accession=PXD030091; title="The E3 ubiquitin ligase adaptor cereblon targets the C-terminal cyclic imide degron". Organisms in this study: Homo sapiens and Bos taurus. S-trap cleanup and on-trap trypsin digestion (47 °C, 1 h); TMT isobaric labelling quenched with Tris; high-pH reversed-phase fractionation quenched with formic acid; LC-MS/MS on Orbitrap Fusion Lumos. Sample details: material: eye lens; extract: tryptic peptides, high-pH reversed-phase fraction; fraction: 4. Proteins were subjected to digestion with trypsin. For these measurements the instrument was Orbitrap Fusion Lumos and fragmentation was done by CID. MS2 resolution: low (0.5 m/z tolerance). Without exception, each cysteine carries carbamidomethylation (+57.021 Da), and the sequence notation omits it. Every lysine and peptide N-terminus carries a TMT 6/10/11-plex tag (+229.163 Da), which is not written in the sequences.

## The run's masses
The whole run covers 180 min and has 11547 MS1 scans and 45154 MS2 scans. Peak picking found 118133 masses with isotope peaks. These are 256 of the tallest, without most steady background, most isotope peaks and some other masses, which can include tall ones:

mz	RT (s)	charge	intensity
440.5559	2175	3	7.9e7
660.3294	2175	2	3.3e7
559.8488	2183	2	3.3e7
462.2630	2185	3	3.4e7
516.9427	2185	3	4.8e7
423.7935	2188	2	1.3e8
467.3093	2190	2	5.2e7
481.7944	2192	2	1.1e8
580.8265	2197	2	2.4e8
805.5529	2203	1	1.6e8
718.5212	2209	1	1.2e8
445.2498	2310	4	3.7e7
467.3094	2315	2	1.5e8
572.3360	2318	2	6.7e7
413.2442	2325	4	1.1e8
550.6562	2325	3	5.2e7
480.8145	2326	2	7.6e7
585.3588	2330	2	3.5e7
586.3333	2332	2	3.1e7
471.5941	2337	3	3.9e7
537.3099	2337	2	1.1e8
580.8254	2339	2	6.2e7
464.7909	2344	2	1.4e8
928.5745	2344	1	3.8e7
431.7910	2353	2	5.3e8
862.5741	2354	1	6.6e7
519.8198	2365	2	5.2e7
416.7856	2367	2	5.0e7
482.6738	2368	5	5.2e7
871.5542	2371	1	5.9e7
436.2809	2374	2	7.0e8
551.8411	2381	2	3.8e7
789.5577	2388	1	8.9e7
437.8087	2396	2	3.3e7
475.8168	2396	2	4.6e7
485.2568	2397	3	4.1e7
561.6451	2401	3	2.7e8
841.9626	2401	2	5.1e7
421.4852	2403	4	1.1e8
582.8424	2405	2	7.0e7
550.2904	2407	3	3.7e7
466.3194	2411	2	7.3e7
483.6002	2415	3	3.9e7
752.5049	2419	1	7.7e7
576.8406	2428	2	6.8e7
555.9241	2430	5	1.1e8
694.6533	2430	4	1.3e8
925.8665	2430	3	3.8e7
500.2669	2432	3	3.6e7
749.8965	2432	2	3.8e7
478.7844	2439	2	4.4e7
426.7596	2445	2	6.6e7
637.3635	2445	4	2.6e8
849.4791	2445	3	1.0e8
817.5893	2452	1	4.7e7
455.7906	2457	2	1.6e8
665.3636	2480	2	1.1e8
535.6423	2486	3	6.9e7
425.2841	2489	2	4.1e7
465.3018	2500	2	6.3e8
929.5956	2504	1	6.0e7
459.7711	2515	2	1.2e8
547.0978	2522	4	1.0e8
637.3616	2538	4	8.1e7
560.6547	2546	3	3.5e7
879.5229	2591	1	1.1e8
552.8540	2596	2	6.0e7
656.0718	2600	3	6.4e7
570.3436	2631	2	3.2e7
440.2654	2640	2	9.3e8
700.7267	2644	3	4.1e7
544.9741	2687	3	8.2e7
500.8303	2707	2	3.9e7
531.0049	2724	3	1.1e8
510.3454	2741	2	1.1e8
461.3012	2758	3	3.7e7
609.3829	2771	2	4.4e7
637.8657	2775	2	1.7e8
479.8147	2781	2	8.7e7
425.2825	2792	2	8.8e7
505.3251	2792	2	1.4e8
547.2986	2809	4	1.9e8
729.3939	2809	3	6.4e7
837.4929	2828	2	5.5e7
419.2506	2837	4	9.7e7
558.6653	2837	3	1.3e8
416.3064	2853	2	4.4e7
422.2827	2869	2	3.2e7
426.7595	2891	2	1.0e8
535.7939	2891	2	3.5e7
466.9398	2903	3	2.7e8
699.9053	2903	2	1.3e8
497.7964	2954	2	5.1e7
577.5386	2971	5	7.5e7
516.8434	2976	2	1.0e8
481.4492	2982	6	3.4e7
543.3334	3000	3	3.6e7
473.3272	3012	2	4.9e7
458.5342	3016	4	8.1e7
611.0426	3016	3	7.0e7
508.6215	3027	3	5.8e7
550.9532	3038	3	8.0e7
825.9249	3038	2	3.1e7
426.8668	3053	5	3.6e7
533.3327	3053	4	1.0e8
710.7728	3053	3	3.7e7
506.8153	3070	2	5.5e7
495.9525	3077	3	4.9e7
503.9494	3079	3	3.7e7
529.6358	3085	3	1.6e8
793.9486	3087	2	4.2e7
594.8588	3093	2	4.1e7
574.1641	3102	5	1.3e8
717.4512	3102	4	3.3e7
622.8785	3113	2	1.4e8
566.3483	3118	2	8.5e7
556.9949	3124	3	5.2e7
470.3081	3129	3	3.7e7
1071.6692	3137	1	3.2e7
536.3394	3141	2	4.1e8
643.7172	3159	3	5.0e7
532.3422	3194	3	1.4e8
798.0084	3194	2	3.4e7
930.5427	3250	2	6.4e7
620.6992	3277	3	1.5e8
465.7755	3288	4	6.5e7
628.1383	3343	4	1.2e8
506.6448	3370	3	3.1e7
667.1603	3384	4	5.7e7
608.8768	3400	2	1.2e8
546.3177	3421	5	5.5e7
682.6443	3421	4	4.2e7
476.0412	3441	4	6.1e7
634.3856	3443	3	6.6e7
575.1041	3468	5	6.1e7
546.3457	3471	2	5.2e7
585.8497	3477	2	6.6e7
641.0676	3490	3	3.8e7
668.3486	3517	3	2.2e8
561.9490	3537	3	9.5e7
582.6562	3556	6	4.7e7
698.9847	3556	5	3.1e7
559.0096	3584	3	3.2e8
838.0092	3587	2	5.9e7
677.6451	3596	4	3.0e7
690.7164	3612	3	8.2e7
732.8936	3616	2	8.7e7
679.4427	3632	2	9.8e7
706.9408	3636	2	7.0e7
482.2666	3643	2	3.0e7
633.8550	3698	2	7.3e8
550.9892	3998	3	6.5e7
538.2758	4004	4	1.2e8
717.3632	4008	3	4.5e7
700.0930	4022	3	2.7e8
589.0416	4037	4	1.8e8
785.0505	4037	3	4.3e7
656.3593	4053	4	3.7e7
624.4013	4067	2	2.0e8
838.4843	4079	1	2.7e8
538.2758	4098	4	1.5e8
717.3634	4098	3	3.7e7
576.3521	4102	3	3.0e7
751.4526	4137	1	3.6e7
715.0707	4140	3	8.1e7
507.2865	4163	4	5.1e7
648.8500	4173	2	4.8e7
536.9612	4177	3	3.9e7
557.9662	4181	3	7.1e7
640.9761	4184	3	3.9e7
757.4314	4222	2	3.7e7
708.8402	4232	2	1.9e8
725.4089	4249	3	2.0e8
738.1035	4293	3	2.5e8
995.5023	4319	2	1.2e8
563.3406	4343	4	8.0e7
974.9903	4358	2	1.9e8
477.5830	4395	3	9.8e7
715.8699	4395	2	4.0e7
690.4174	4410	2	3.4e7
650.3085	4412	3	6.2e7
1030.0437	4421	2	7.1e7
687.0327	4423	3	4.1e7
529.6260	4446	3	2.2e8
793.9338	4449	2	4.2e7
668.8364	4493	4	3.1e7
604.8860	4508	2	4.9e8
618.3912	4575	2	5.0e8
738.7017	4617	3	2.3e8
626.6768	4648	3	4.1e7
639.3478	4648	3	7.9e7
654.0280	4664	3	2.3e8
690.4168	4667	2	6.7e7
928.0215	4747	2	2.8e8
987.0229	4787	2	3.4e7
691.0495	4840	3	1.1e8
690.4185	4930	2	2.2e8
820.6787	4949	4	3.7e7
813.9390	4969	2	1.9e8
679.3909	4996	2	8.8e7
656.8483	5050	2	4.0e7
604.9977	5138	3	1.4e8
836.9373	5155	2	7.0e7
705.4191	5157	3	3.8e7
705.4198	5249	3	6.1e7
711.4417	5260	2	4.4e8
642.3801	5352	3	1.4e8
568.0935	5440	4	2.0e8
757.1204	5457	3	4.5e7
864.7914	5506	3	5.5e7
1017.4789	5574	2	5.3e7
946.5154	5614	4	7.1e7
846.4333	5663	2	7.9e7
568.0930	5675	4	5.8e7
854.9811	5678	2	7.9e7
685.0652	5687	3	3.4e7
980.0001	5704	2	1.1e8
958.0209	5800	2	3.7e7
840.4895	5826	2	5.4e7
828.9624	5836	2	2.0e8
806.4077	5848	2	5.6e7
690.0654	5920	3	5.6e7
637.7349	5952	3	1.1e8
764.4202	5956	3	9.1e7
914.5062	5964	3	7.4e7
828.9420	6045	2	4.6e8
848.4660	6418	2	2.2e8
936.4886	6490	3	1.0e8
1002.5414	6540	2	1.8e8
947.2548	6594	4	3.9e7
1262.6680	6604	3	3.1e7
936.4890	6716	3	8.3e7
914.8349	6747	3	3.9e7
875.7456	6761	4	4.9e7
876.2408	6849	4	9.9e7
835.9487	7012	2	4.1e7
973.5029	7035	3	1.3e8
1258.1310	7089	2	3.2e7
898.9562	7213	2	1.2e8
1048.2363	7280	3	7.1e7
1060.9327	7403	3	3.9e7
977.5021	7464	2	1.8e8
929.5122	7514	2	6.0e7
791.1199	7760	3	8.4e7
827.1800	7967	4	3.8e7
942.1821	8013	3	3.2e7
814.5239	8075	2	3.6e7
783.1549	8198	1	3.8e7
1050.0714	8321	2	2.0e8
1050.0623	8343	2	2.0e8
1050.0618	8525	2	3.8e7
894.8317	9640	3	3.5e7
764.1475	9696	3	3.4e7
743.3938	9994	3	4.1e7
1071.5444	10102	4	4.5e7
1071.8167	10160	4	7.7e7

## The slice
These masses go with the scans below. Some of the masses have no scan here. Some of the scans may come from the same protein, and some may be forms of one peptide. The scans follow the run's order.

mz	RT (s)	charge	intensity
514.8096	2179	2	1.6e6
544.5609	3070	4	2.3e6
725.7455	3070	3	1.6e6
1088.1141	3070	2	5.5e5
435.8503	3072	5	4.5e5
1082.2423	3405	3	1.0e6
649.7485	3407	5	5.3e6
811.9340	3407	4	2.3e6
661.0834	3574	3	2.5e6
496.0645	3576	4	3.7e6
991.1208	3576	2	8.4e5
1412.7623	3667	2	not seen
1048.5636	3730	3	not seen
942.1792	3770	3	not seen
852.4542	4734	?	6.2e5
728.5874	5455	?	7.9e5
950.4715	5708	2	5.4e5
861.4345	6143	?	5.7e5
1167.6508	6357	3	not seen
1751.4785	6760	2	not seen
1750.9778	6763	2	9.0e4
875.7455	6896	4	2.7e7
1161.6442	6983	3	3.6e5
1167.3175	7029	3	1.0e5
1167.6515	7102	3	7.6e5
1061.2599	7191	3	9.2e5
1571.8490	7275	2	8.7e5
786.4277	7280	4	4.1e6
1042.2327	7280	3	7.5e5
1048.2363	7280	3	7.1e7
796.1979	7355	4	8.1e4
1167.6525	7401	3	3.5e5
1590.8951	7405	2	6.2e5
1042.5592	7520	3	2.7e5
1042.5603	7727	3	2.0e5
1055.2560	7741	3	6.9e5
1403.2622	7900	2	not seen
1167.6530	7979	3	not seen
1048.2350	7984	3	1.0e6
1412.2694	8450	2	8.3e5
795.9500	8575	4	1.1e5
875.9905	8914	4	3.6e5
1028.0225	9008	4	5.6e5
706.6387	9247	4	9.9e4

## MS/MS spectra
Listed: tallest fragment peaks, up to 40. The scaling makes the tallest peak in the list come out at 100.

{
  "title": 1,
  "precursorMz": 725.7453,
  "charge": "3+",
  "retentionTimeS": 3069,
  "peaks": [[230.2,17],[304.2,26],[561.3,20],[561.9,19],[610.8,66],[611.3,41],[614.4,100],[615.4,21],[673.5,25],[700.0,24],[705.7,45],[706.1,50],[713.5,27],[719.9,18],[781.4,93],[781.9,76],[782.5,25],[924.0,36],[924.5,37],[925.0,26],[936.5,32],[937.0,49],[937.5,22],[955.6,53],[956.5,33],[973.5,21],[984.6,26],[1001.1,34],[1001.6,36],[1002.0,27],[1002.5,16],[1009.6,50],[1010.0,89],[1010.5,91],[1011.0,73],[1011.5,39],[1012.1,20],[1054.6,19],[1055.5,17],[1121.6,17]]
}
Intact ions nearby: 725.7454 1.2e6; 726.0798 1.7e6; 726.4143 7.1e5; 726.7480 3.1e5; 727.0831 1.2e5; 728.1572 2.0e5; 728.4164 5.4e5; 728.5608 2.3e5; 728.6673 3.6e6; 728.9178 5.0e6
Assigned peaks:
304.2 y2
984.6 y6
1121.6 y7
561.3 y7^2
610.8 y8^2
781.4 y11^2
924.5 y14^2
614.4 b4
713.5 b5
955.6 b7
1054.6 b8
937.0 b13^2
1001.1 b14^2
719.9 precursor-H2O^3
615.4 b4 isotope
956.5 b7 isotope
Likeliest peptide: VLGDVIEVHGKHEER 99%

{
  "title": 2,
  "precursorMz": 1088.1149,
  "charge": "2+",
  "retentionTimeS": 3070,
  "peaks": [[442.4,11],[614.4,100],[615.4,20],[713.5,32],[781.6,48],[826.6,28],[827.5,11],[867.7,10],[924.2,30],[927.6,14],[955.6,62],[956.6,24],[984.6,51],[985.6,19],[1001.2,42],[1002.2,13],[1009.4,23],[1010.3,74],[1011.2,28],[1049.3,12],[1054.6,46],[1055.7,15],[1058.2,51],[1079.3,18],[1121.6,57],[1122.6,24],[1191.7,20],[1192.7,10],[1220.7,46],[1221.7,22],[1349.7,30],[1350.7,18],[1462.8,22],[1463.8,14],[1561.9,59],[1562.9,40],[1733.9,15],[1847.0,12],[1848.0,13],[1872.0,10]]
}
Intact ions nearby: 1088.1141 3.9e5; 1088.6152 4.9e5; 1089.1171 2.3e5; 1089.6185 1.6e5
The same neutral mass as scan 1, at another charge and at about the same time. The peaks in common include that scan's b5, b7, b8, b14^2, y6, y7, y11^2 and y14^2.
Assigned peaks:
927.6 y5
984.6 y6
1121.6 y7
1220.7 y8
1349.7 y9
1462.8 y10
1561.9 y11
781.6 y11^2
1733.9 y13
867.7 y13^2
1847.0 y14
924.2 y14^2
442.4 b2
614.4 b4
713.5 b5
826.6 b6
955.6 b7
1054.6 b8
1191.7 b9
1872.0 b13
1001.2 b14^2
1079.3 precursor-H2O^2
615.4 b4 isotope
827.5 b6 isotope
956.6 b7 isotope
985.6 y6 isotope
1055.7 b8 isotope
1122.6 y7 isotope
1192.7 b9 isotope
1221.7 y8 isotope
1350.7 y9 isotope
1463.8 y10 isotope
1562.9 y11 isotope
1848.0 y14 isotope
Likeliest peptide: VLGDVIEVHGKHEER 99%

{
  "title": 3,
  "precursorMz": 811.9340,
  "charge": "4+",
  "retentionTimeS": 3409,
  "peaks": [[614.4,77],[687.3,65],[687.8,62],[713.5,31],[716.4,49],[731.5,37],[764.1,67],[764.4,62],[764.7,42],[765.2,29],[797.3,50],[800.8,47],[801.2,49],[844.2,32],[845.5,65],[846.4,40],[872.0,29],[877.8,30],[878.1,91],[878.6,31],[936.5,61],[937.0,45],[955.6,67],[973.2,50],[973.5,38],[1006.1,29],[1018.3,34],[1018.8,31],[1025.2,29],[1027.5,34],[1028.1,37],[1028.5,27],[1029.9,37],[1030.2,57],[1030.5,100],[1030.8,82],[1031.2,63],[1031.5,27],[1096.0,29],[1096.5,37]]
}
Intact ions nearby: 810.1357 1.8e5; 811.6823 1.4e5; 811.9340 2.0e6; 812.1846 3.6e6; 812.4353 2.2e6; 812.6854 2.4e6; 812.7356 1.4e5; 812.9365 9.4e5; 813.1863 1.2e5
Compared with scan 2, the neutral mass is about 1069.49 Da heavier. The peaks in common include that scan's b4, b5 and b7.
Assigned peaks:
716.4 y6
845.5 y7
1027.5 y15^2
1096.5 y16^2
877.8 y20^3
614.4 b4
713.5 b5
955.6 b7
872.0 b12^2
936.5 b13^2
846.4 y7 isotope
Likeliest peptide: VLGDVIEVHGKHEERQDEHGFISR 90%

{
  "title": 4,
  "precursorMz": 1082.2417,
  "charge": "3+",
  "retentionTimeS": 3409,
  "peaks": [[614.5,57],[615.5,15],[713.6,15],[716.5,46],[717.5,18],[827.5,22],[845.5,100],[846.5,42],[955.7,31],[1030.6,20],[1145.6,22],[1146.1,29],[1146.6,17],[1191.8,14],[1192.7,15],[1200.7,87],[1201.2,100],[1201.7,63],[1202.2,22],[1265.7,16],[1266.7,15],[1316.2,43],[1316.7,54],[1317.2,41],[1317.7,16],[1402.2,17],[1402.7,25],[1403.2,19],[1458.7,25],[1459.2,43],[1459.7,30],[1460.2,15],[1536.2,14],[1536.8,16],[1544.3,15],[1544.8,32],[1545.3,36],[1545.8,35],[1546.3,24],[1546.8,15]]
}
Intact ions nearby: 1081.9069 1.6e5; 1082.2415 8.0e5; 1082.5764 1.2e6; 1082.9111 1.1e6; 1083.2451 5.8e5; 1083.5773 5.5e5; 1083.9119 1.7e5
Same neutral mass as scan 3, at another charge and at about the same time. Recurring here: that scan's b4, b5, b7, y6 and y7.
Assigned peaks:
716.5 y6
845.5 y7
1145.6 y17^2
1316.2 y20^2
1402.7 y22^2
1459.2 y23^2
614.5 b4
713.6 b5
955.7 b7
1191.8 b9
1200.7 b17^2
1536.2 b23^2
827.5 y7-H2O
615.5 b4 isotope
717.5 y6 isotope
846.5 y7 isotope
Likeliest peptide: VLGDVIEVHGKHEERQDEHGFISR 90%

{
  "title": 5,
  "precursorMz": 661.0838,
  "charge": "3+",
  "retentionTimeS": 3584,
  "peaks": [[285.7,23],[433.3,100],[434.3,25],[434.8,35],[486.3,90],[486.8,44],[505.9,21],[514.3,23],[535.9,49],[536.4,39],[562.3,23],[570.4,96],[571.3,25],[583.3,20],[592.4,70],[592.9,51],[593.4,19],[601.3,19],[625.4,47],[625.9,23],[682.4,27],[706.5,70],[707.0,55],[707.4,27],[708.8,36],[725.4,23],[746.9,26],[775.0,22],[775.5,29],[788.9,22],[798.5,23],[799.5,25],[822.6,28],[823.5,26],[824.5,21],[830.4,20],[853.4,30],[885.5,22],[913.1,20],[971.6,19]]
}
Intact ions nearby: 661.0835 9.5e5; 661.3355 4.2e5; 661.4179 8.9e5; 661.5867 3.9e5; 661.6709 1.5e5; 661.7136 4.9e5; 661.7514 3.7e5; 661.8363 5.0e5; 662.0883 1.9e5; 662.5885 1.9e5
Assigned peaks:
433.3 y2
570.4 y3
285.7 y3^2
798.5 y5
505.9 y7^2
799.5 b3
971.6 b5
486.3 b5^2
535.9 b6^2
592.9 b7^2
706.5 b9^2
775.5 b10^2
434.3 y2 isotope
571.3 y3 isotope
Likeliest peptide: KVLGDVIEVHGK 99%

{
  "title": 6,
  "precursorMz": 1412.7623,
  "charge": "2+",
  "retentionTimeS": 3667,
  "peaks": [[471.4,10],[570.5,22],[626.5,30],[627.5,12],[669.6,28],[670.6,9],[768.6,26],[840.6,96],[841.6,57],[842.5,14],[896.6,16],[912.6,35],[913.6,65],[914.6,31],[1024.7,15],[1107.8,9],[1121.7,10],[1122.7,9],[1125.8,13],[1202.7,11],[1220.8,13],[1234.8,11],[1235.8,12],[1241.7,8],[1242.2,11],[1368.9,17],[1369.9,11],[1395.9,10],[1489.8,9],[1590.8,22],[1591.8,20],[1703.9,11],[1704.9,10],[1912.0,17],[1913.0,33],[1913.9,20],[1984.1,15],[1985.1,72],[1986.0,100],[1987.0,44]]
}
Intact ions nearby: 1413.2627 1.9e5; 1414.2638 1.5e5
Assigned peaks:
913.6 y9
1202.7 y12
1489.8 y15
1590.8 y16
1703.9 y17
1985.1 y20
1241.7 y25^2
626.5 b4
840.6 b6
1121.7 b9
1234.8 b10
1912.0 b17
896.6 y9-NH3
627.5 b4 isotope
841.6 b6 isotope
914.6 y9 isotope
1122.7 b9 isotope
1591.8 y16 isotope
1704.9 y17 isotope
1986.0 y20 isotope
Likeliest peptide: IPADVDPLAITSSLSSDGVLTVN[Deamidated]GPR 70%

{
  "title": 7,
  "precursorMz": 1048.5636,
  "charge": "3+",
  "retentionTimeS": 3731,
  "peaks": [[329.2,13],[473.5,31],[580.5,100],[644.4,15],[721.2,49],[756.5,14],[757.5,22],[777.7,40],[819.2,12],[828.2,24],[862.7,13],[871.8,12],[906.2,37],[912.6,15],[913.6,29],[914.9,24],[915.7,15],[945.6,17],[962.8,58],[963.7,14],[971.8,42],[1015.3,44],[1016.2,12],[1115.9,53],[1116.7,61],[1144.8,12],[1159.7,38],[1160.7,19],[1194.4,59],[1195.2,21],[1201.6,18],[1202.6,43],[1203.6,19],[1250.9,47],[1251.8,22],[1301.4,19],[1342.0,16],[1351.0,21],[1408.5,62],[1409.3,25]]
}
Assigned peaks:
329.2 y3
644.4 y6
757.5 y7
913.6 y9
1202.6 y12
945.6 b6
473.5 b6^2
1159.7 b8
580.5 b8^2
721.2 b11^2
777.7 b12^2
828.2 b13^2
871.8 b14^2
914.9 b15^2
971.8 b16^2
1015.3 b17^2
1144.8 b20^2
1194.4 b21^2
1250.9 b22^2
1301.4 b23^2
1351.0 b24^2
1408.5 b25^2
862.7 b14-H2O^2
906.2 b15-H2O^2
962.8 b16-H2O^2
1342.0 b24-H2O^2
1160.7 b8 isotope
1203.6 y12 isotope
Likeliest peptide: YRIPADVDPLAITSSLSSDGVLTVN[Deamidated]GPR 95%

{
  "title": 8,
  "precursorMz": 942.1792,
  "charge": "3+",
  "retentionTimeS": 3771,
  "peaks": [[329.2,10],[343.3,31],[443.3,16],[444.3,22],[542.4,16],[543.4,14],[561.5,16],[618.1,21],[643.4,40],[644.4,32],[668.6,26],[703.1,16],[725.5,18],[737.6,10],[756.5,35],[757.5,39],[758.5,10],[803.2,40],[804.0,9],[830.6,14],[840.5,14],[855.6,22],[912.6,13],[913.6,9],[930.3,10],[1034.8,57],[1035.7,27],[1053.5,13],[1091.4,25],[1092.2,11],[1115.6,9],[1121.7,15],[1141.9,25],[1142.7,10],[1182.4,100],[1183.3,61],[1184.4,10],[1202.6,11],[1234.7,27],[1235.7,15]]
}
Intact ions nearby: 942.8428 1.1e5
Against scan 7, the neutral mass is about 319.15 Da lighter. The peaks in common include that scan's y3, y6, y7, y9 and y12. Moved by the same mass, divided by the ion's charge: that scan's b8 to 840.5 (b6 here), b11^2 to 561.5 (b9^2 here), b12^2 to 618.1 (b10^2 here), b13^2 to 668.6 (b11^2 here), b17^2 to 855.6 (b15^2 here).
Assigned peaks:
329.2 y3
444.3 y4
543.4 y5
644.4 y6
757.5 y7
913.6 y9
1115.6 y11
1202.6 y12
343.3 b1
725.5 b5
840.5 b6
1121.7 b9
561.5 b9^2
1234.7 b10
618.1 b10^2
668.6 b11^2
855.6 b15^2
1034.8 b19^2
1141.9 b21^2
803.2 b14-H2O^2
1182.4 b22-H2O^2
1091.4 b20^2 or y22-H2O^2
758.5 y7 isotope
1235.7 b10 isotope
Likeliest peptide: IPADVDPLAITSSLSSDGVLTVN[Deamidated]GPR 65%; IPADVDPLAITSSLSSDGVLTVNGPR via the M+1 peak 10%
The 1 Da shift has two readings: isotope or deamidation.

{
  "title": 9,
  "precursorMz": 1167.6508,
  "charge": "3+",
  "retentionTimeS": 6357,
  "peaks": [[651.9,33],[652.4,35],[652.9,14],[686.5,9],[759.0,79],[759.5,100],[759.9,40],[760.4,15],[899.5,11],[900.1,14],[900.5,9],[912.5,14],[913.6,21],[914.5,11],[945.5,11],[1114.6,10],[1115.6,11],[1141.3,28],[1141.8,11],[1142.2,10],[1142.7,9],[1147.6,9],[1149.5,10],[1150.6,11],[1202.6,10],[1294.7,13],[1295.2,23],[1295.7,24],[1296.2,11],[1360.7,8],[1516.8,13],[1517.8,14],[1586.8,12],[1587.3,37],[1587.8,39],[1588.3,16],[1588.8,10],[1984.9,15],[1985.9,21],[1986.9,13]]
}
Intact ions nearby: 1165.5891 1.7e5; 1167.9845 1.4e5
Assigned peaks:
913.6 y9
1115.6 y11
1202.6 y12
1984.9 y20
652.4 b7^2
1516.8 b9
759.0 b9^2
899.5 b12^2
1150.6 b17^2
1295.2 b20^2
1587.3 b26^2
1141.3 b17-H2O^2
914.5 y9 isotope
1517.8 b9 isotope
1985.9 y20 isotope
Likeliest peptide: KYRIPADVDPLAITSSLSSDGVLTVN[Deamidated]GPR 40%

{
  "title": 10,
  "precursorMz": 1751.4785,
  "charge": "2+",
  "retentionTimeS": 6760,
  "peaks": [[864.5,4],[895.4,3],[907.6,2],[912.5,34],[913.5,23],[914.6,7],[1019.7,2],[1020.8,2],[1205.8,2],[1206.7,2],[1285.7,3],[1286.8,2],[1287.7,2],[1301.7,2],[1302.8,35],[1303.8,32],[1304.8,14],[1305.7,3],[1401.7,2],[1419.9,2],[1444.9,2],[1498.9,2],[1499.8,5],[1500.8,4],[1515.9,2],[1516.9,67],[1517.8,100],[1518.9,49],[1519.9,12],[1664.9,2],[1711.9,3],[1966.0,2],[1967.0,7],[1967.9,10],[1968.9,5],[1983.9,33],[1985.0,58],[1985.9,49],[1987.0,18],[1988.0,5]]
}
Assigned peaks:
912.5 y9
1983.9 y20
1019.7 b4
1302.8 b7
1516.9 b9
895.4 y9-NH3
1966.0 y20-H2O
1967.0 y20-NH3
1285.7 b7-NH3
1498.9 b9-H2O
1499.8 b9-NH3
913.5 y9 isotope
1286.8 b7-NH3 isotope
1303.8 b7 isotope
1500.8 b9-NH3 isotope
1967.9 y20-NH3 isotope
Likeliest peptide: KYRIPADVDPLAITSSLSSDGVLTVNGPR via the M+2 peak 50%; KYRIPADVDPLAITSSLSSDGVLTVN[Deamidated]GPR via the M+1 peak 10%
The 1 Da shift has two readings: isotope or deamidation.

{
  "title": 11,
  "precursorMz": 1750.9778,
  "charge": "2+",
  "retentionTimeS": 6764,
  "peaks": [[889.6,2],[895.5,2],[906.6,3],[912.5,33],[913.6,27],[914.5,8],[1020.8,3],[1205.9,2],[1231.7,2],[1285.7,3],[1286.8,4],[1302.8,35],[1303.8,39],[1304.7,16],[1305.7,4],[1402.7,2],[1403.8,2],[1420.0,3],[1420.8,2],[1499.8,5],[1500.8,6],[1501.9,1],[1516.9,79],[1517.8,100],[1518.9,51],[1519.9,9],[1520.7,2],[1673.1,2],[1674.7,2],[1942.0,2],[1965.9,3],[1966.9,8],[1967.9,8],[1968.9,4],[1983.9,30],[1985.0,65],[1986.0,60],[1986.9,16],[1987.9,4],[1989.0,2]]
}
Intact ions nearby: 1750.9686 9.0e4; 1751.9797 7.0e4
Assigned peaks:
1402.7 y14
1985.0 y20
906.6 b3
1302.8 b7
1516.9 b9
895.5 y9-H2O
1966.9 y20-H2O
889.6 b3-NH3
1285.7 b7-NH3
1499.8 b9-NH3
1403.8 y14 isotope
1500.8 b9-NH3 isotope
1967.9 y20-H2O isotope
1986.0 y20 isotope
Likeliest peptide: KYRIPADVDPLAITSSLSSDGVLTVN[Deamidated]GPR 40%; KYRIPADVDPLAITSSLSSDGVLTVNGPR via the M+1 peak 20%
The 1 Da shift has two readings: isotope or deamidation.

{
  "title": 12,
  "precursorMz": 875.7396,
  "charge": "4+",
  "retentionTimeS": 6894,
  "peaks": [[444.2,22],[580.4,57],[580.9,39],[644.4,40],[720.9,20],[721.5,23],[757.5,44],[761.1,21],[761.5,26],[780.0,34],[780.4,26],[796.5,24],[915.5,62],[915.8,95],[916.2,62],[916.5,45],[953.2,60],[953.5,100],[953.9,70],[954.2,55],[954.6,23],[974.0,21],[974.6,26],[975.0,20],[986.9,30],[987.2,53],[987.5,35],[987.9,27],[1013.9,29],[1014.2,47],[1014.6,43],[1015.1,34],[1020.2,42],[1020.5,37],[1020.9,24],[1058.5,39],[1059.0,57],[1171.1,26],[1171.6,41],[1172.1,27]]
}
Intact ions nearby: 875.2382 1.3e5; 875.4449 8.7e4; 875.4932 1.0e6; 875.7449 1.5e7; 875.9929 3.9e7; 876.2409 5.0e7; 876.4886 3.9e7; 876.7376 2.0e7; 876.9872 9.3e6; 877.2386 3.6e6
Assigned peaks:
780.0 y13^2
974.0 y17^2
1171.6 y21^2
580.4 b8^2
720.9 b11^2
915.5 b15^2
1059.0 b18^2
Likeliest peptide: YRIPADVDPLAITSSLSSDGVLTVNGPRK 90%

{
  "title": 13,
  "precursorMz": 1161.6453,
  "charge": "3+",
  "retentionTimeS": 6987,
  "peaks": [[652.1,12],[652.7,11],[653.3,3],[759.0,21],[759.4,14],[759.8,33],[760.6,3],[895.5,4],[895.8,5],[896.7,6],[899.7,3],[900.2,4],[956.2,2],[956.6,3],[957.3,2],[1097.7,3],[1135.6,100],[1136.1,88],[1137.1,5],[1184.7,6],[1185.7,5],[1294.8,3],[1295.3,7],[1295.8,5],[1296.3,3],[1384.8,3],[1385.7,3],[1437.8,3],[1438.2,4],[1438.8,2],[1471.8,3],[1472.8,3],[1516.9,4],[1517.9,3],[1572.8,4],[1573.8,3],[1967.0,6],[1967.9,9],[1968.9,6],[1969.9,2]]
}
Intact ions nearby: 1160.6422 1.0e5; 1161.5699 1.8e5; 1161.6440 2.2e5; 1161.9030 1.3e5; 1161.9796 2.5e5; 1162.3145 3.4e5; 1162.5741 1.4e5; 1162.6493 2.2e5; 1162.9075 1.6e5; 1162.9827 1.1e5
Assigned peaks:
895.5 y9
1471.8 y15
1572.8 y16
1967.0 y20
652.1 b7^2
1516.9 b9
759.0 b9^2
899.7 b12^2
956.2 b13^2
1294.8 b20^2
1472.8 y15 isotope
1517.9 b9 isotope
1573.8 y16 isotope
Likeliest peptide: KYRIPADVDPLAITSSLSSDGVLTVN[Ammonia-loss]GPR 35%

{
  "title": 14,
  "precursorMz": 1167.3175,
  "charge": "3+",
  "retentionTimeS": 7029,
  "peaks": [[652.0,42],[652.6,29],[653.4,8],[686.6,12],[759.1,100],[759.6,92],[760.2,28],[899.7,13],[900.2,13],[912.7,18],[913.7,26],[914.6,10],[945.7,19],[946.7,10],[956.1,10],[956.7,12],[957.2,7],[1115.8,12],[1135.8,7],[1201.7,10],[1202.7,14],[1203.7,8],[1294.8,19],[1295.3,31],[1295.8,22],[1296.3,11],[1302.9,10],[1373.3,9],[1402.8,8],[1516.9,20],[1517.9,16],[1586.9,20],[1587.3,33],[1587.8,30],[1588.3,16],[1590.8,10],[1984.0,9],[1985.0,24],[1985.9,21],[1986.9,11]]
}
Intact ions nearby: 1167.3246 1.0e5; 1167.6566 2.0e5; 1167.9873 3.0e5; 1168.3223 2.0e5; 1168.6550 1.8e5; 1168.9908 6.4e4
Compared with scan 7, the neutral mass is about 356.26 Da heavier. Moved by the same mass, divided by the ion's charge: that scan's b6^2 to 652.0 (b7^2 here), b8^2 to 759.1 (b9^2 here), b11^2 to 899.7 (b12^2 here), b12^2 to 956.1 (b13^2 here), b25^2 to 1586.9 (b26^2 here).
Assigned peaks:
912.7 y9
1201.7 y12
1984.0 y20
1302.9 b7
652.0 b7^2
1516.9 b9
759.1 b9^2
899.7 b12^2
956.1 b13^2
1294.8 b20^2
1586.9 b26^2
1517.9 b9 isotope
Likeliest peptide: KYRIPADVDPLAITSSLSSDGVLTVNGPR 90%

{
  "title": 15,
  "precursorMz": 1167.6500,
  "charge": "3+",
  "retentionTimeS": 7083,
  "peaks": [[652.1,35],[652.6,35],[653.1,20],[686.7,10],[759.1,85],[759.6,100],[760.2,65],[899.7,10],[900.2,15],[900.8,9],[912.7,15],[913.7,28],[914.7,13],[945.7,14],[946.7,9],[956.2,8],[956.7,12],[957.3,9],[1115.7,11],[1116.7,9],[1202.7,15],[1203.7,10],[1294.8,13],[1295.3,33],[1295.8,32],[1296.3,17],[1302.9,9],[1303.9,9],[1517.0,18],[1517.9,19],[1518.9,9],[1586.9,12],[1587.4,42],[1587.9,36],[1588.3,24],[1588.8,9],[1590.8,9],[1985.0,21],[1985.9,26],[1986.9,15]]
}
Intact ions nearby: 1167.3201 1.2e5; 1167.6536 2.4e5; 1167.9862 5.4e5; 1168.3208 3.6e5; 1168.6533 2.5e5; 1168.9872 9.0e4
Assigned peaks:
913.7 y9
1115.7 y11
1202.7 y12
1590.8 y16
1985.0 y20
1302.9 b7
652.1 b7^2
1517.0 b9
759.1 b9^2
899.7 b12^2
956.2 b13^2
1294.8 b20^2
1586.9 b26^2
914.7 y9 isotope
1203.7 y12 isotope
1303.9 b7 isotope
1517.9 b9 isotope
1985.9 y20 isotope
Likeliest peptide: KYRIPADVDPLAITSSLSSDGVLTVN[Deamidated]GPR 40%

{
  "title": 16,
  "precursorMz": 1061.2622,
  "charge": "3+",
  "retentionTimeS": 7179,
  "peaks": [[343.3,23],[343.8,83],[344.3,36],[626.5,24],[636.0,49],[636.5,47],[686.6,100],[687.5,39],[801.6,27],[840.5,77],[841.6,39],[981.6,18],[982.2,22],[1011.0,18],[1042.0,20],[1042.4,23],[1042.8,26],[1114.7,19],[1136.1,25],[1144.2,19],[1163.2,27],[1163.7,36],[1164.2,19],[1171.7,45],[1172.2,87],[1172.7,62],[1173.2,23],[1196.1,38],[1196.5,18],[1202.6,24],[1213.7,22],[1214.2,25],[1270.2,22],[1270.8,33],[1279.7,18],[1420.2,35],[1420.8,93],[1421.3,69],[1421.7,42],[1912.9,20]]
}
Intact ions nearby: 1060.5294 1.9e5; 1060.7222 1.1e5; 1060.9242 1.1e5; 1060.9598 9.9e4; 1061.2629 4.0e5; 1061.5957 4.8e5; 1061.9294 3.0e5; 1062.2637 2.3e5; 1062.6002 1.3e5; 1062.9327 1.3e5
Assigned peaks:
686.6 y4
343.8 y4^2
801.6 y5
1213.7 y9
1270.8 y10
636.0 y10^2
1171.7 y21^2
1420.8 y26^2
343.3 b1
626.5 b4
840.5 b6
1114.7 y8 or y20-NH3^2
1270.2 y23-NH3^2 or y23-H2O^2
687.5 y4 isotope
841.6 b6 isotope
Likeliest peptide: IPADVDPLAITSSLSSDGVLTVN[Deamidated]GPRK 90%

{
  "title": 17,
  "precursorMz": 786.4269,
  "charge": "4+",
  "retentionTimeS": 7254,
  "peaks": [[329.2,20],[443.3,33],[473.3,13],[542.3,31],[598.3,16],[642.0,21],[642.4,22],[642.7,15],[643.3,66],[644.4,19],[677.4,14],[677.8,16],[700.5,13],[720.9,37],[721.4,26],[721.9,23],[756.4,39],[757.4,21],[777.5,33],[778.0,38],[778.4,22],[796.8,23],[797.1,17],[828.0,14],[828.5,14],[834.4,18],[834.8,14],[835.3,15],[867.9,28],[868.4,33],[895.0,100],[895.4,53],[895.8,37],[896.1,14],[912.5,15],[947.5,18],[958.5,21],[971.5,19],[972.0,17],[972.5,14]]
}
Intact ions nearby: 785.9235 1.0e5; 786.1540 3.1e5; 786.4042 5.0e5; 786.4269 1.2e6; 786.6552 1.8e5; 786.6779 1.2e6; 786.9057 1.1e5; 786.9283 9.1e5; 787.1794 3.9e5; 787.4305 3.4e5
Compared with scan 7, the neutral mass is about 0.99 Da lighter. Recurring here: scan 7's b6^2, b11^2, b12^2, b13^2, b16^2 and y3.
Assigned peaks:
329.2 y3
443.3 y4
542.3 y5
643.3 y6
756.4 y7
912.5 y9
473.3 b6^2
720.9 b11^2
777.5 b12^2
828.0 b13^2
971.5 b16^2
757.4 y7 isotope
Likeliest peptide: YRIPADVDPLAITSSLSSDGVLTVNGPR 90%

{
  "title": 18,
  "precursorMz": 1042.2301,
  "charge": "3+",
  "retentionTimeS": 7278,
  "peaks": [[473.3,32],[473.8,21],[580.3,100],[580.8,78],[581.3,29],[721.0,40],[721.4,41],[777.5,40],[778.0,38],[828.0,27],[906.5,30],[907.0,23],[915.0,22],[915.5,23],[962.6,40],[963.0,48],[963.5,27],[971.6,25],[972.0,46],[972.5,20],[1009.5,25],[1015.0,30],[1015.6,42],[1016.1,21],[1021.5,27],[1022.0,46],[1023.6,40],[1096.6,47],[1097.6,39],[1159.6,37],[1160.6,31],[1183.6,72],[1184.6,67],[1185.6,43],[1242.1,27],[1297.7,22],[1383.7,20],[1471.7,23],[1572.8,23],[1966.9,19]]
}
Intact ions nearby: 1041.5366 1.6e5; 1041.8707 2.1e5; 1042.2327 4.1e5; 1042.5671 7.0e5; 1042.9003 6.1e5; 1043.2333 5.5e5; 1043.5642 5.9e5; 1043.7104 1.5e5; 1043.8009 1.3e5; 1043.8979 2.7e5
Assigned peaks:
1009.5 y10
1096.6 y11
1183.6 y12
1383.7 y14
473.3 b6^2
1159.6 b8
580.3 b8^2
721.0 b11^2
777.5 b12^2
828.0 b13^2
915.0 b15^2
972.0 b16^2
1015.0 b17^2
1242.1 b22^2
962.6 b16-H2O^2
1097.6 y11 isotope
1160.6 b8 isotope
1184.6 y12 isotope
Likeliest peptide: YRIPADVDPLAITSSLSSD[Dehydrated]GVLTVNGPR 25%; YRIPADVDPLAITSSLSSDGVLT[Dehydrated]VNGPR 5%
The fragments leave the site open.

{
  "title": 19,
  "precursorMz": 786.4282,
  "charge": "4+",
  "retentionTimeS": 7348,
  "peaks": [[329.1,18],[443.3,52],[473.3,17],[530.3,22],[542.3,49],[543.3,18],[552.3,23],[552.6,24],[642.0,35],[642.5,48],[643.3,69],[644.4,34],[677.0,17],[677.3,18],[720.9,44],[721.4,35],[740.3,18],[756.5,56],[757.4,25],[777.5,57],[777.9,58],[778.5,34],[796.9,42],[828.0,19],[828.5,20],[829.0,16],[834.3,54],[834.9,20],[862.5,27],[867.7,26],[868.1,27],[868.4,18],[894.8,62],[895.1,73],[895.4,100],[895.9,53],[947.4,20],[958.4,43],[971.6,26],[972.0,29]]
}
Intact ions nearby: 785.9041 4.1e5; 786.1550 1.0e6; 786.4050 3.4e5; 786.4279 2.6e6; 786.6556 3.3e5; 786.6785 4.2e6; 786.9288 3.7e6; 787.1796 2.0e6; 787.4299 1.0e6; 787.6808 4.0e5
Same precursor as scan 17, but 2 min later. Shared peaks include that scan's b11^2, b12^2, b13^2, y3, y4, y5, y6 and y7.
Assigned peaks:
329.1 y3
443.3 y4
542.3 y5
643.3 y6
756.5 y7
473.3 b6^2
720.9 b11^2
777.5 b12^2
828.0 b13^2
972.0 b16^2
862.5 b14-H2O^2
543.3 y5 isotope
644.4 y6 isotope
757.4 y7 isotope
Likeliest peptide: YRIPADVDPLAITSSLSSDGVLTVNGPR 90%

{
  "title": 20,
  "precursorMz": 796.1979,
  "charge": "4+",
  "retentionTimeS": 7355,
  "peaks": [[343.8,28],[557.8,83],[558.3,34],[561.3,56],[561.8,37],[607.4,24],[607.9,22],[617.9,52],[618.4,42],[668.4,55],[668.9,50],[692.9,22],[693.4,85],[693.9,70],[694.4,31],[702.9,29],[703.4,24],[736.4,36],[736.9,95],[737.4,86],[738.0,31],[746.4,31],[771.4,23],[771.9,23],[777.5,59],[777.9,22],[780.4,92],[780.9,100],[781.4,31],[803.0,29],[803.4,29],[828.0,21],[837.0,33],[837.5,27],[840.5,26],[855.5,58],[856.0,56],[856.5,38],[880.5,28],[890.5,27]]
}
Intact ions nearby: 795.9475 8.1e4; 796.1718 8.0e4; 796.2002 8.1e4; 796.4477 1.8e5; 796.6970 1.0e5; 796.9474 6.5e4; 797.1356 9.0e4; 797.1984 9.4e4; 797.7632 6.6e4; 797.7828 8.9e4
Assigned peaks:
343.8 y4^2
607.4 y9^2
780.9 y13^2
837.0 y14^2
880.5 y15^2
840.5 b6
855.5 b15^2
771.4 y13-H2O^2
828.0 y14-H2O^2
803.0 b14-H2O^2
Likeliest peptide: IPADVDPLAITSSLSSDGVLTVN[Deamidated]GPRK 85%

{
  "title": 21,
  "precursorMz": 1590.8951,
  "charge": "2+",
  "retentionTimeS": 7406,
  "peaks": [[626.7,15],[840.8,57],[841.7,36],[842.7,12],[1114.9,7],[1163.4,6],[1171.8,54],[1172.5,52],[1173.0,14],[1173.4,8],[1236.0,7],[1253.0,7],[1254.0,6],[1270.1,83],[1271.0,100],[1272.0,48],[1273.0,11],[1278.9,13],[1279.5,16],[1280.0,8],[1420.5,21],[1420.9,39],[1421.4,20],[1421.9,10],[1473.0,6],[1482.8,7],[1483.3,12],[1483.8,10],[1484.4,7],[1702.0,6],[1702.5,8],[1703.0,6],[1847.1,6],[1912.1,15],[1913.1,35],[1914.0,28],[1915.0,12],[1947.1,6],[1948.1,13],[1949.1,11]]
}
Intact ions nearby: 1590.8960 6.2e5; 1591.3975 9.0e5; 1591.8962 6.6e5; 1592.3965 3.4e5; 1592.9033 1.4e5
Assigned peaks:
1270.1 y10
1947.1 y17
626.7 b4
840.8 b6
1912.1 b17
1253.0 y10-NH3
841.7 b6 isotope
1254.0 y10-NH3 isotope
Likeliest peptide: IPADVDPLAITSSLSSDGVLTVNGPRK 60%

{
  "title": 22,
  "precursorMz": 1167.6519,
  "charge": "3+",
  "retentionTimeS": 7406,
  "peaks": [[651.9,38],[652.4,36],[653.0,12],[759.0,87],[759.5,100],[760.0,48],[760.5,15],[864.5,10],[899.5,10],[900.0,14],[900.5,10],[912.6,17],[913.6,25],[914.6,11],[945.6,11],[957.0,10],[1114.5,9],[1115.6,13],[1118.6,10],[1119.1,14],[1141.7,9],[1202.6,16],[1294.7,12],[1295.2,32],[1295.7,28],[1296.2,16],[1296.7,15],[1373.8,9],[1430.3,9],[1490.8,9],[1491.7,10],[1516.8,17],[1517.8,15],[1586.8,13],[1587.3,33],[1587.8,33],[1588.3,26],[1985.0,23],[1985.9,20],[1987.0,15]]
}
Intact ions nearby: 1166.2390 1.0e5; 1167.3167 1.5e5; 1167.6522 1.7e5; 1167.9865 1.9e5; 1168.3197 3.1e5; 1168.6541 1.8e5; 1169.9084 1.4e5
Against scan 14, the neutral mass is about 1.00 Da heavier. Shared peaks include scan 14's b7^2, b9, b9^2, b12^2, b20^2 and b26^2.
Assigned peaks:
913.6 y9
1115.6 y11
1202.6 y12
1985.0 y20
651.9 b7^2
1516.8 b9
759.0 b9^2
899.5 b12^2
1294.7 b20^2
1587.3 b26^2
1373.8 a8
914.6 y9 isotope
1517.8 b9 isotope
1985.9 y20 isotope
Likeliest peptide: KYRIPADVDPLAITSSLSSDGVLTVN[Deamidated]GPR 65%

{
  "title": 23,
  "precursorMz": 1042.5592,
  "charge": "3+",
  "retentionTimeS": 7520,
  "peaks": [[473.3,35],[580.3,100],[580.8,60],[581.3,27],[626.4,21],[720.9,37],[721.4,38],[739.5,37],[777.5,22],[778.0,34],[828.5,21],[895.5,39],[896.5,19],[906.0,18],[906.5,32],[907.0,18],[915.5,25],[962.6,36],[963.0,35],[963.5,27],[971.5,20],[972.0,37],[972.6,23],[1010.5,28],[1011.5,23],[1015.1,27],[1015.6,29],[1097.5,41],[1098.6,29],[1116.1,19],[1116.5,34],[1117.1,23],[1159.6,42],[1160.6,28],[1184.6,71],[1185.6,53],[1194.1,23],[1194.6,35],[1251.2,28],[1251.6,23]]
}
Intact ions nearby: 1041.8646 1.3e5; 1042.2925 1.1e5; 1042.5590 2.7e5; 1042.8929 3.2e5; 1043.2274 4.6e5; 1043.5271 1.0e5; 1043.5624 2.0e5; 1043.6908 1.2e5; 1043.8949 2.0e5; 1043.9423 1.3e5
Assigned peaks:
626.4 y6
739.5 y7
895.5 y9
1010.5 y10
1097.5 y11
1184.6 y12
473.3 b6^2
1159.6 b8
580.3 b8^2
720.9 b11^2
777.5 b12^2
915.5 b15^2
972.0 b16^2
1015.6 b17^2
1116.5 b19^2
1194.6 b21^2
1251.2 b22^2
962.6 b16-H2O^2
906.0 b15-H2O^2 or y27-H2O^3
896.5 y9 isotope
1011.5 y10 isotope
1098.6 y11 isotope
1160.6 b8 isotope
1185.6 y12 isotope
Likeliest peptide: YRIPADVDPLAITSSLSSDGVLTVN[Ammonia-loss]GPR 35%

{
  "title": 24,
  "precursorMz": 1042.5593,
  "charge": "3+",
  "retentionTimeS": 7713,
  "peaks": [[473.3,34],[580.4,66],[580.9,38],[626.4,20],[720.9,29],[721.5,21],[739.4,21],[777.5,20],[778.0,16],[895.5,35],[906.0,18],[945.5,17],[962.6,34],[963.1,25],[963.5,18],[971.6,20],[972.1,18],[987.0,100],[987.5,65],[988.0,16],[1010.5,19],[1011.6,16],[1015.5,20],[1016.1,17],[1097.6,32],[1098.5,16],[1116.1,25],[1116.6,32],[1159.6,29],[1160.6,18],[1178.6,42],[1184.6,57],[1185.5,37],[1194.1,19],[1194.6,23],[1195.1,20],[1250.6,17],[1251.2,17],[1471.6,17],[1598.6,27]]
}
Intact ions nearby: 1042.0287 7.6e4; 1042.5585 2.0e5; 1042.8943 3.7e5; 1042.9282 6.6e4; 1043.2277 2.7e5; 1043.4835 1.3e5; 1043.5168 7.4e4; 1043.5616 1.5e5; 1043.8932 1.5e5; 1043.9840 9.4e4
Assigned peaks:
626.4 y6
739.4 y7
895.5 y9
1010.5 y10
1097.6 y11
1184.6 y12
1471.6 y15
945.5 b6
473.3 b6^2
1159.6 b8
580.4 b8^2
720.9 b11^2
777.5 b12^2
971.6 b16^2
1015.5 b17^2
1116.1 b19^2
1194.6 b21^2
1250.6 b22^2
962.6 b16-H2O^2
906.0 b15-H2O^2 or y27-H2O^3
1098.5 y11 isotope
1160.6 b8 isotope
1185.5 y12 isotope
Likeliest peptide: YRIPADVDPLAITSSLSSDGVLTVN[Ammonia-loss]GPR 35%

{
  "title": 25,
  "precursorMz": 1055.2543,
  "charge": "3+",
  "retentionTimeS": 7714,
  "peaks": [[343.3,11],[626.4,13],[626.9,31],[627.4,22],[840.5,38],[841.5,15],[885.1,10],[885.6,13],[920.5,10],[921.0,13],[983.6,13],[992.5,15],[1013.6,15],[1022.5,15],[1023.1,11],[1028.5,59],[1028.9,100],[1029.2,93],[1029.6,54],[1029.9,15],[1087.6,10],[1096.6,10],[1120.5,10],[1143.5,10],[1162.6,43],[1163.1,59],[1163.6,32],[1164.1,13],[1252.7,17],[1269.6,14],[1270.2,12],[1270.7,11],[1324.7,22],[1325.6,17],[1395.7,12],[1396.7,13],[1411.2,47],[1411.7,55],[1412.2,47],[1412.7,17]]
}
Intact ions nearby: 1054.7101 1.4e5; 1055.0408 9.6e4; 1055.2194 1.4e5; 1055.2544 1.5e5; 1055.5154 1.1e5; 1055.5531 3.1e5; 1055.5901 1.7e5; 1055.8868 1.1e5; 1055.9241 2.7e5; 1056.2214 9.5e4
Assigned peaks:
983.6 y7
1096.6 y8
1252.7 y10
626.9 y10^2
1163.1 y21^2
1269.6 y23^2
1411.7 y26^2
343.3 b1
626.4 b4
840.5 b6
1022.5 y18^2 or a8
841.5 b6 isotope
Likeliest peptide: IPADVDPLAITSSLSSDGVLTVN[Ammonia-loss]GPRK 35%

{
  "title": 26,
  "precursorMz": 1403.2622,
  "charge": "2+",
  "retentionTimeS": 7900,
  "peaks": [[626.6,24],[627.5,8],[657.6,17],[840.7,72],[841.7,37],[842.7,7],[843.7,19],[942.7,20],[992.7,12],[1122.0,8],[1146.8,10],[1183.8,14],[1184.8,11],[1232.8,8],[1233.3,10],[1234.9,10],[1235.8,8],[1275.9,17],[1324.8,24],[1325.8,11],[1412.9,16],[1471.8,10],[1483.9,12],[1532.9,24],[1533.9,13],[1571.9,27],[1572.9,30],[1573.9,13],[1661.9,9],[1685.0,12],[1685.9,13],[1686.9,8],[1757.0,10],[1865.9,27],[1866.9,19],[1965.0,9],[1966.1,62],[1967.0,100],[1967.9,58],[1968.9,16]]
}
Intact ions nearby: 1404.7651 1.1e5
Assigned peaks: none made
Likeliest peptide: unknown

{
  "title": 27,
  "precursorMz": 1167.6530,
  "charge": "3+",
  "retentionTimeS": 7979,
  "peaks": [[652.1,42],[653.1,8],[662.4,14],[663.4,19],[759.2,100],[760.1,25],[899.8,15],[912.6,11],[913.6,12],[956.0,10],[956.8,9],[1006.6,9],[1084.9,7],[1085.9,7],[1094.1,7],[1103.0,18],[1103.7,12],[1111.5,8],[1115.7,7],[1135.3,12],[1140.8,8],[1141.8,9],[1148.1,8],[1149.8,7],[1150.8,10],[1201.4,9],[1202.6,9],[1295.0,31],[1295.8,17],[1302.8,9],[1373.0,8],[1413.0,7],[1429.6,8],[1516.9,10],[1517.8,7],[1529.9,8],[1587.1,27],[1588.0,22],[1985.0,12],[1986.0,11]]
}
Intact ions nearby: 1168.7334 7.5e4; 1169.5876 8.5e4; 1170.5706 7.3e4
Compared with scan 14, the neutral mass is about 1.01 Da heavier. The peaks in common include scan 14's b7, b7^2, b9, b9^2, b12^2, b13^2, b20^2 and b26^2.
Assigned peaks:
913.6 y9
1115.7 y11
1202.6 y12
1985.0 y20
1302.8 b7
652.1 b7^2
1516.9 b9
759.2 b9^2
899.8 b12^2
956.0 b13^2
1006.6 b14^2
1295.0 b20^2
1373.0 b22^2
1429.6 b23^2
1587.1 b26^2
1084.9 b16-H2O^2
1517.8 b9 isotope
1986.0 y20 isotope
Likeliest peptide: KYRIPADVDPLAITSSLSSDGVLTVN[Deamidated]GPR 70%

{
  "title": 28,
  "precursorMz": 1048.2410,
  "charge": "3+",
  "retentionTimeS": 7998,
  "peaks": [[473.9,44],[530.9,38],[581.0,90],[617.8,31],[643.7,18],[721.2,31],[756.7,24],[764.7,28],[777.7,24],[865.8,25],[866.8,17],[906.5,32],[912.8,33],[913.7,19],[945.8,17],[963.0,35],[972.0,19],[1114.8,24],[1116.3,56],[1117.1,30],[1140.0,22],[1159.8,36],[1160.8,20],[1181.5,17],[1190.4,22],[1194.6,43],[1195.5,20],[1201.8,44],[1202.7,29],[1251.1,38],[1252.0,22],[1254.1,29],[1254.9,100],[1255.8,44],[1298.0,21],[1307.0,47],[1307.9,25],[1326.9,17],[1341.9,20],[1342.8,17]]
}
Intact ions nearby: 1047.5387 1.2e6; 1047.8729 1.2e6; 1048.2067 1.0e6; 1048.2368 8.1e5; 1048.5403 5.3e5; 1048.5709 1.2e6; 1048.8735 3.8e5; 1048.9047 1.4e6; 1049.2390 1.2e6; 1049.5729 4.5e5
Same neutral mass as scan 19, in a different charge state, but 11 min later. Recurring here: scan 19's b11^2, b12^2, b16^2, y6 and y7.
Assigned peaks:
643.7 y6
756.7 y7
912.8 y9
1114.8 y11
1201.8 y12
1298.0 y26^2
945.8 b6
1159.8 b8
721.2 b11^2
777.7 b12^2
972.0 b16^2
1116.3 b19^2
1194.6 b21^2
1251.1 b22^2
1341.9 a10 or b24-H2O^2
913.7 y9 isotope
1160.8 b8 isotope
1202.7 y12 isotope
Likeliest peptide: YRIPADVDPLAITSSLSSDGVLTVNGPR 90%

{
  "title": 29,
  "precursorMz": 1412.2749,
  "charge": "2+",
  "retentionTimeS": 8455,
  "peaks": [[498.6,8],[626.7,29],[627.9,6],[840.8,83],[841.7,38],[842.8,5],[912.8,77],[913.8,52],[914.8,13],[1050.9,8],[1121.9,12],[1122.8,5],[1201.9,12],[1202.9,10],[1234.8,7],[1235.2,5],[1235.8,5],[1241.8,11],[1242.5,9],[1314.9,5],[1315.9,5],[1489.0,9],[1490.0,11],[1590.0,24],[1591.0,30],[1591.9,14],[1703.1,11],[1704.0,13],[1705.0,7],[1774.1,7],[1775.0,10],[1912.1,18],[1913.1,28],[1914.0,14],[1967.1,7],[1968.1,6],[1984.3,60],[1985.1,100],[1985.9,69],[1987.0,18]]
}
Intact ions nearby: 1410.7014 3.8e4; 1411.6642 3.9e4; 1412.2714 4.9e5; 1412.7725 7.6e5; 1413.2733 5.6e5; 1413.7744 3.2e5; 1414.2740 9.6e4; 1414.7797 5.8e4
Compared with scan 28, this peptide measures about 319.17 Da lighter. Shared peaks include scan 28's y9 and y12. Moved by the same mass: scan 28's b6 to 626.7 (b4 here), b8 to 840.8 (b6 here).
Assigned peaks:
912.8 y9
1201.9 y12
1314.9 y13
1489.0 y15
1590.0 y16
1703.1 y17
1774.1 y18
1984.3 y20
626.7 b4
840.8 b6
1050.9 b8
1121.9 b9
1234.8 b10
1912.1 b17
627.9 b4 isotope
841.7 b6 isotope
913.8 y9 isotope
1122.8 b9 isotope
1202.9 y12 isotope
1704.0 y17 isotope
Likeliest peptide: IPADVDPLAITSSLSSDGVLTVNGPR 90%

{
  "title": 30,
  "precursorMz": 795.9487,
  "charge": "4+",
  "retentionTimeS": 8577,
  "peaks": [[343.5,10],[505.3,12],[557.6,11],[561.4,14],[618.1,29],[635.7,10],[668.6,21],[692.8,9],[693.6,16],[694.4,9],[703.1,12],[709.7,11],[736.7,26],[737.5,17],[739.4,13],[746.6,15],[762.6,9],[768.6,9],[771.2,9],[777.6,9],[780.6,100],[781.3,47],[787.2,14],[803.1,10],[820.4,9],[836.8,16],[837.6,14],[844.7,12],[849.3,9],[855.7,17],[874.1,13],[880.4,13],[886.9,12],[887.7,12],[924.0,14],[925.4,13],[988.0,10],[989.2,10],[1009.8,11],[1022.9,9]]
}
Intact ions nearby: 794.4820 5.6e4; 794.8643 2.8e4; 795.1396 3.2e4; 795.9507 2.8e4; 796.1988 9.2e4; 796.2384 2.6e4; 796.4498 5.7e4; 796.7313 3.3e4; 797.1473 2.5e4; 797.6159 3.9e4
Relative to scan 20, this peptide measures about 1.00 Da lighter. The peaks in common include that scan's b15^2, y14^2 and y15^2.
Assigned peaks:
557.6 y8^2
635.7 y10^2
836.8 y14^2
880.4 y15^2
924.0 y16^2
781.3 y21^3
855.7 b15^2
746.6 b13-H2O^2
803.1 b14-H2O^2
Likeliest peptide: IPADVDPLAITSSLSSDGVLTVNGPRK 90%

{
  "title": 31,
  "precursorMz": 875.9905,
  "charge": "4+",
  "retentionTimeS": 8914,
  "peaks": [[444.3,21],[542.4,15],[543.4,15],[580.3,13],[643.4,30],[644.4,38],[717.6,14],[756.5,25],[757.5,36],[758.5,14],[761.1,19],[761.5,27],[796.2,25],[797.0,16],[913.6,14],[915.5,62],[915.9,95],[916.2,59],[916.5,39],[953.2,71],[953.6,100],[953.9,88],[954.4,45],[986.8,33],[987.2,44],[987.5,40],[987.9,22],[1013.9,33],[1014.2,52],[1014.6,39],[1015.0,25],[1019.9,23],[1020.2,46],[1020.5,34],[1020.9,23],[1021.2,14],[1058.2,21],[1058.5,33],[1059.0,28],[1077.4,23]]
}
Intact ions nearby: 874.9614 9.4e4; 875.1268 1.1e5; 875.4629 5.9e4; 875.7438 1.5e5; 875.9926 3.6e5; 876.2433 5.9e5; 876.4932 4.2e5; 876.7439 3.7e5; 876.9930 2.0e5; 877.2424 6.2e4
Assigned peaks:
444.3 y4
543.4 y5
644.4 y6
757.5 y7
913.6 y9
915.9 b22^3
953.6 b23^3
987.2 b24^3
1020.2 b25^3
1058.5 b26^3
1077.4 b27^3
796.2 y16^2 or b18^3
758.5 y7 isotope
Likeliest peptide: KYRIPADVDPLAITSSLSSDGVLTVN[Deamidated]GPR 35%; KYRIPADVDPLAITSSLSSDGVLTVNGPR[Deamidated] 10%
The fragments leave the site open.

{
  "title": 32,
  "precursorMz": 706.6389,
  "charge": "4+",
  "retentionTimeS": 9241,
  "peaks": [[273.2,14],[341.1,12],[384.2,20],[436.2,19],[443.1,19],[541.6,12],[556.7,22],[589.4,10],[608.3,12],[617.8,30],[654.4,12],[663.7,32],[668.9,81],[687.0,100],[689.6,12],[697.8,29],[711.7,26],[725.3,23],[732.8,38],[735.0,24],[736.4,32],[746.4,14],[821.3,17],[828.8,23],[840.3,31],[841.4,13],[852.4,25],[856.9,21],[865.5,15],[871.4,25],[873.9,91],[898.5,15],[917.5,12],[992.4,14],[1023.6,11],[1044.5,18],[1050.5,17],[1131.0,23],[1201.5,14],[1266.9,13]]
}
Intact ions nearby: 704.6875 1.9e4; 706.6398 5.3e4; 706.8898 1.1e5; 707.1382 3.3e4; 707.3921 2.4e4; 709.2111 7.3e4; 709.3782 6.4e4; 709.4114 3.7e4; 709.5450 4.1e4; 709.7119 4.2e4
The same neutral mass as scan 29, at another charge, but 13 min later. The peaks in common include that scan's b6, b8 and y12.
Assigned peaks:
443.1 y4
1201.5 y12
852.4 y17^2
992.4 y20^2
725.3 b5
840.3 b6
1050.5 b8
608.3 b4-H2O
746.4 b13-H2O^2
841.4 b6 isotope
Likeliest peptide: IPADVDPLAITSSLSSDGVLTVNGPR 60%

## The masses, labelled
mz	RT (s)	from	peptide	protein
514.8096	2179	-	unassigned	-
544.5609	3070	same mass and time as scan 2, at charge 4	VLGDVIEVHGKHEER	CRYAB
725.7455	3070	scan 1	VLGDVIEVHGKHEER	CRYAB
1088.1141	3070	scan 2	VLGDVIEVHGKHEER	CRYAB
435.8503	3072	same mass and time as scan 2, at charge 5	VLGDVIEVHGKHEER	CRYAB
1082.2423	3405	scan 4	VLGDVIEVHGKHEERQDEHGFISR	CRYAB
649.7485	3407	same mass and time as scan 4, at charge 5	VLGDVIEVHGKHEERQDEHGFISR	CRYAB
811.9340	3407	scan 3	VLGDVIEVHGKHEERQDEHGFISR	CRYAB
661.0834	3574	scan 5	KVLGDVIEVHGK	CRYAB
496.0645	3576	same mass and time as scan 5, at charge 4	KVLGDVIEVHGK	CRYAB
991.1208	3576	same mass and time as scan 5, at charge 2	KVLGDVIEVHGK	CRYAB
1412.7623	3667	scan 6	IPADVDPLAITSSLSSDGVLTVN[Deamidated]GPR (uncertain)	CRYAB, if the peptide is right
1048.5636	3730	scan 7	YRIPADVDPLAITSSLSSDGVLTVN[Deamidated]GPR	CRYAB
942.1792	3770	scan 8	IPADVDPLAITSSLSSDGVLTVN[Deamidated]GPR (uncertain)	CRYAB, if the peptide is right
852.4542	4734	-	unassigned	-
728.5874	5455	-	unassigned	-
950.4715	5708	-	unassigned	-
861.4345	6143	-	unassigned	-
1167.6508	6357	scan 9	KYRIPADVDPLAITSSLSSDGVLTVN[Deamidated]GPR (only a guess)	CRYAB, if the peptide is right
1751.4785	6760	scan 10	KYRIPADVDPLAITSSLSSDGVLTVNGPR via the M+2 peak (uncertain)	CRYAB, if the peptide is right
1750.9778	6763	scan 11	KYRIPADVDPLAITSSLSSDGVLTVN[Deamidated]GPR (only a guess)	CRYAB, if the peptide is right
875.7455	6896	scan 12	YRIPADVDPLAITSSLSSDGVLTVNGPRK	CRYAB
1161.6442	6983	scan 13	KYRIPADVDPLAITSSLSSDGVLTVN[Ammonia-loss]GPR (only a guess)	CRYAB, if the peptide is right
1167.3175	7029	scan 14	KYRIPADVDPLAITSSLSSDGVLTVNGPR	CRYAB
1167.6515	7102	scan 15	KYRIPADVDPLAITSSLSSDGVLTVN[Deamidated]GPR (only a guess)	CRYAB, if the peptide is right
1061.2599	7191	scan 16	IPADVDPLAITSSLSSDGVLTVN[Deamidated]GPRK	CRYAB
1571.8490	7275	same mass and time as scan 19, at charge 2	YRIPADVDPLAITSSLSSDGVLTVNGPR	CRYAB
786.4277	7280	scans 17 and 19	YRIPADVDPLAITSSLSSDGVLTVNGPR	CRYAB
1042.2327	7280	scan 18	YRIPADVDPLAITSSLSSD[Dehydrated]GVLTVNGPR (only a guess)	CRYAB, if the peptide is right
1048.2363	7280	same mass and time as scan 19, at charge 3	YRIPADVDPLAITSSLSSDGVLTVNGPR	CRYAB
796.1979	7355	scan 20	IPADVDPLAITSSLSSDGVLTVN[Deamidated]GPRK	CRYAB
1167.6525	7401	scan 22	KYRIPADVDPLAITSSLSSDGVLTVN[Deamidated]GPR (uncertain)	CRYAB, if the peptide is right
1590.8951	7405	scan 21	IPADVDPLAITSSLSSDGVLTVNGPRK (uncertain)	CRYAB, if the peptide is right
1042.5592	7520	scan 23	YRIPADVDPLAITSSLSSDGVLTVN[Ammonia-loss]GPR (only a guess)	CRYAB, if the peptide is right
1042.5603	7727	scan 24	YRIPADVDPLAITSSLSSDGVLTVN[Ammonia-loss]GPR (only a guess)	CRYAB, if the peptide is right
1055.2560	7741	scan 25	IPADVDPLAITSSLSSDGVLTVN[Ammonia-loss]GPRK (only a guess)	CRYAB, if the peptide is right
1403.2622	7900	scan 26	unassigned	-
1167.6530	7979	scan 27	KYRIPADVDPLAITSSLSSDGVLTVN[Deamidated]GPR (uncertain)	CRYAB, if the peptide is right
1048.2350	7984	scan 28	YRIPADVDPLAITSSLSSDGVLTVNGPR	CRYAB
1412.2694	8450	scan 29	IPADVDPLAITSSLSSDGVLTVNGPR	CRYAB
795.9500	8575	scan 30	IPADVDPLAITSSLSSDGVLTVNGPRK	CRYAB
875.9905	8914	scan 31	KYRIPADVDPLAITSSLSSDGVLTVN[Deamidated]GPR (only a guess)	CRYAB, if the peptide is right
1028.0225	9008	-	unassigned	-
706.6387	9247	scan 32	IPADVDPLAITSSLSSDGVLTVNGPR (uncertain)	CRYAB, if the peptide is right

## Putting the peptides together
- Scans 1, 2, 3, 4, 5, 7, 12, 14, 16, 17, 19, 20, 28, 29 and 30: 8 peptides of Alpha-crystallin B chain (CRYAB, P02510). These scans cover residues 92-116 and 121-150 of its 175 residues. Scans 6, 8, 9, 10, 11, 13, 15, 18, 21, 22, 23, 24, 25, 27, 31 and 32 may belong here too.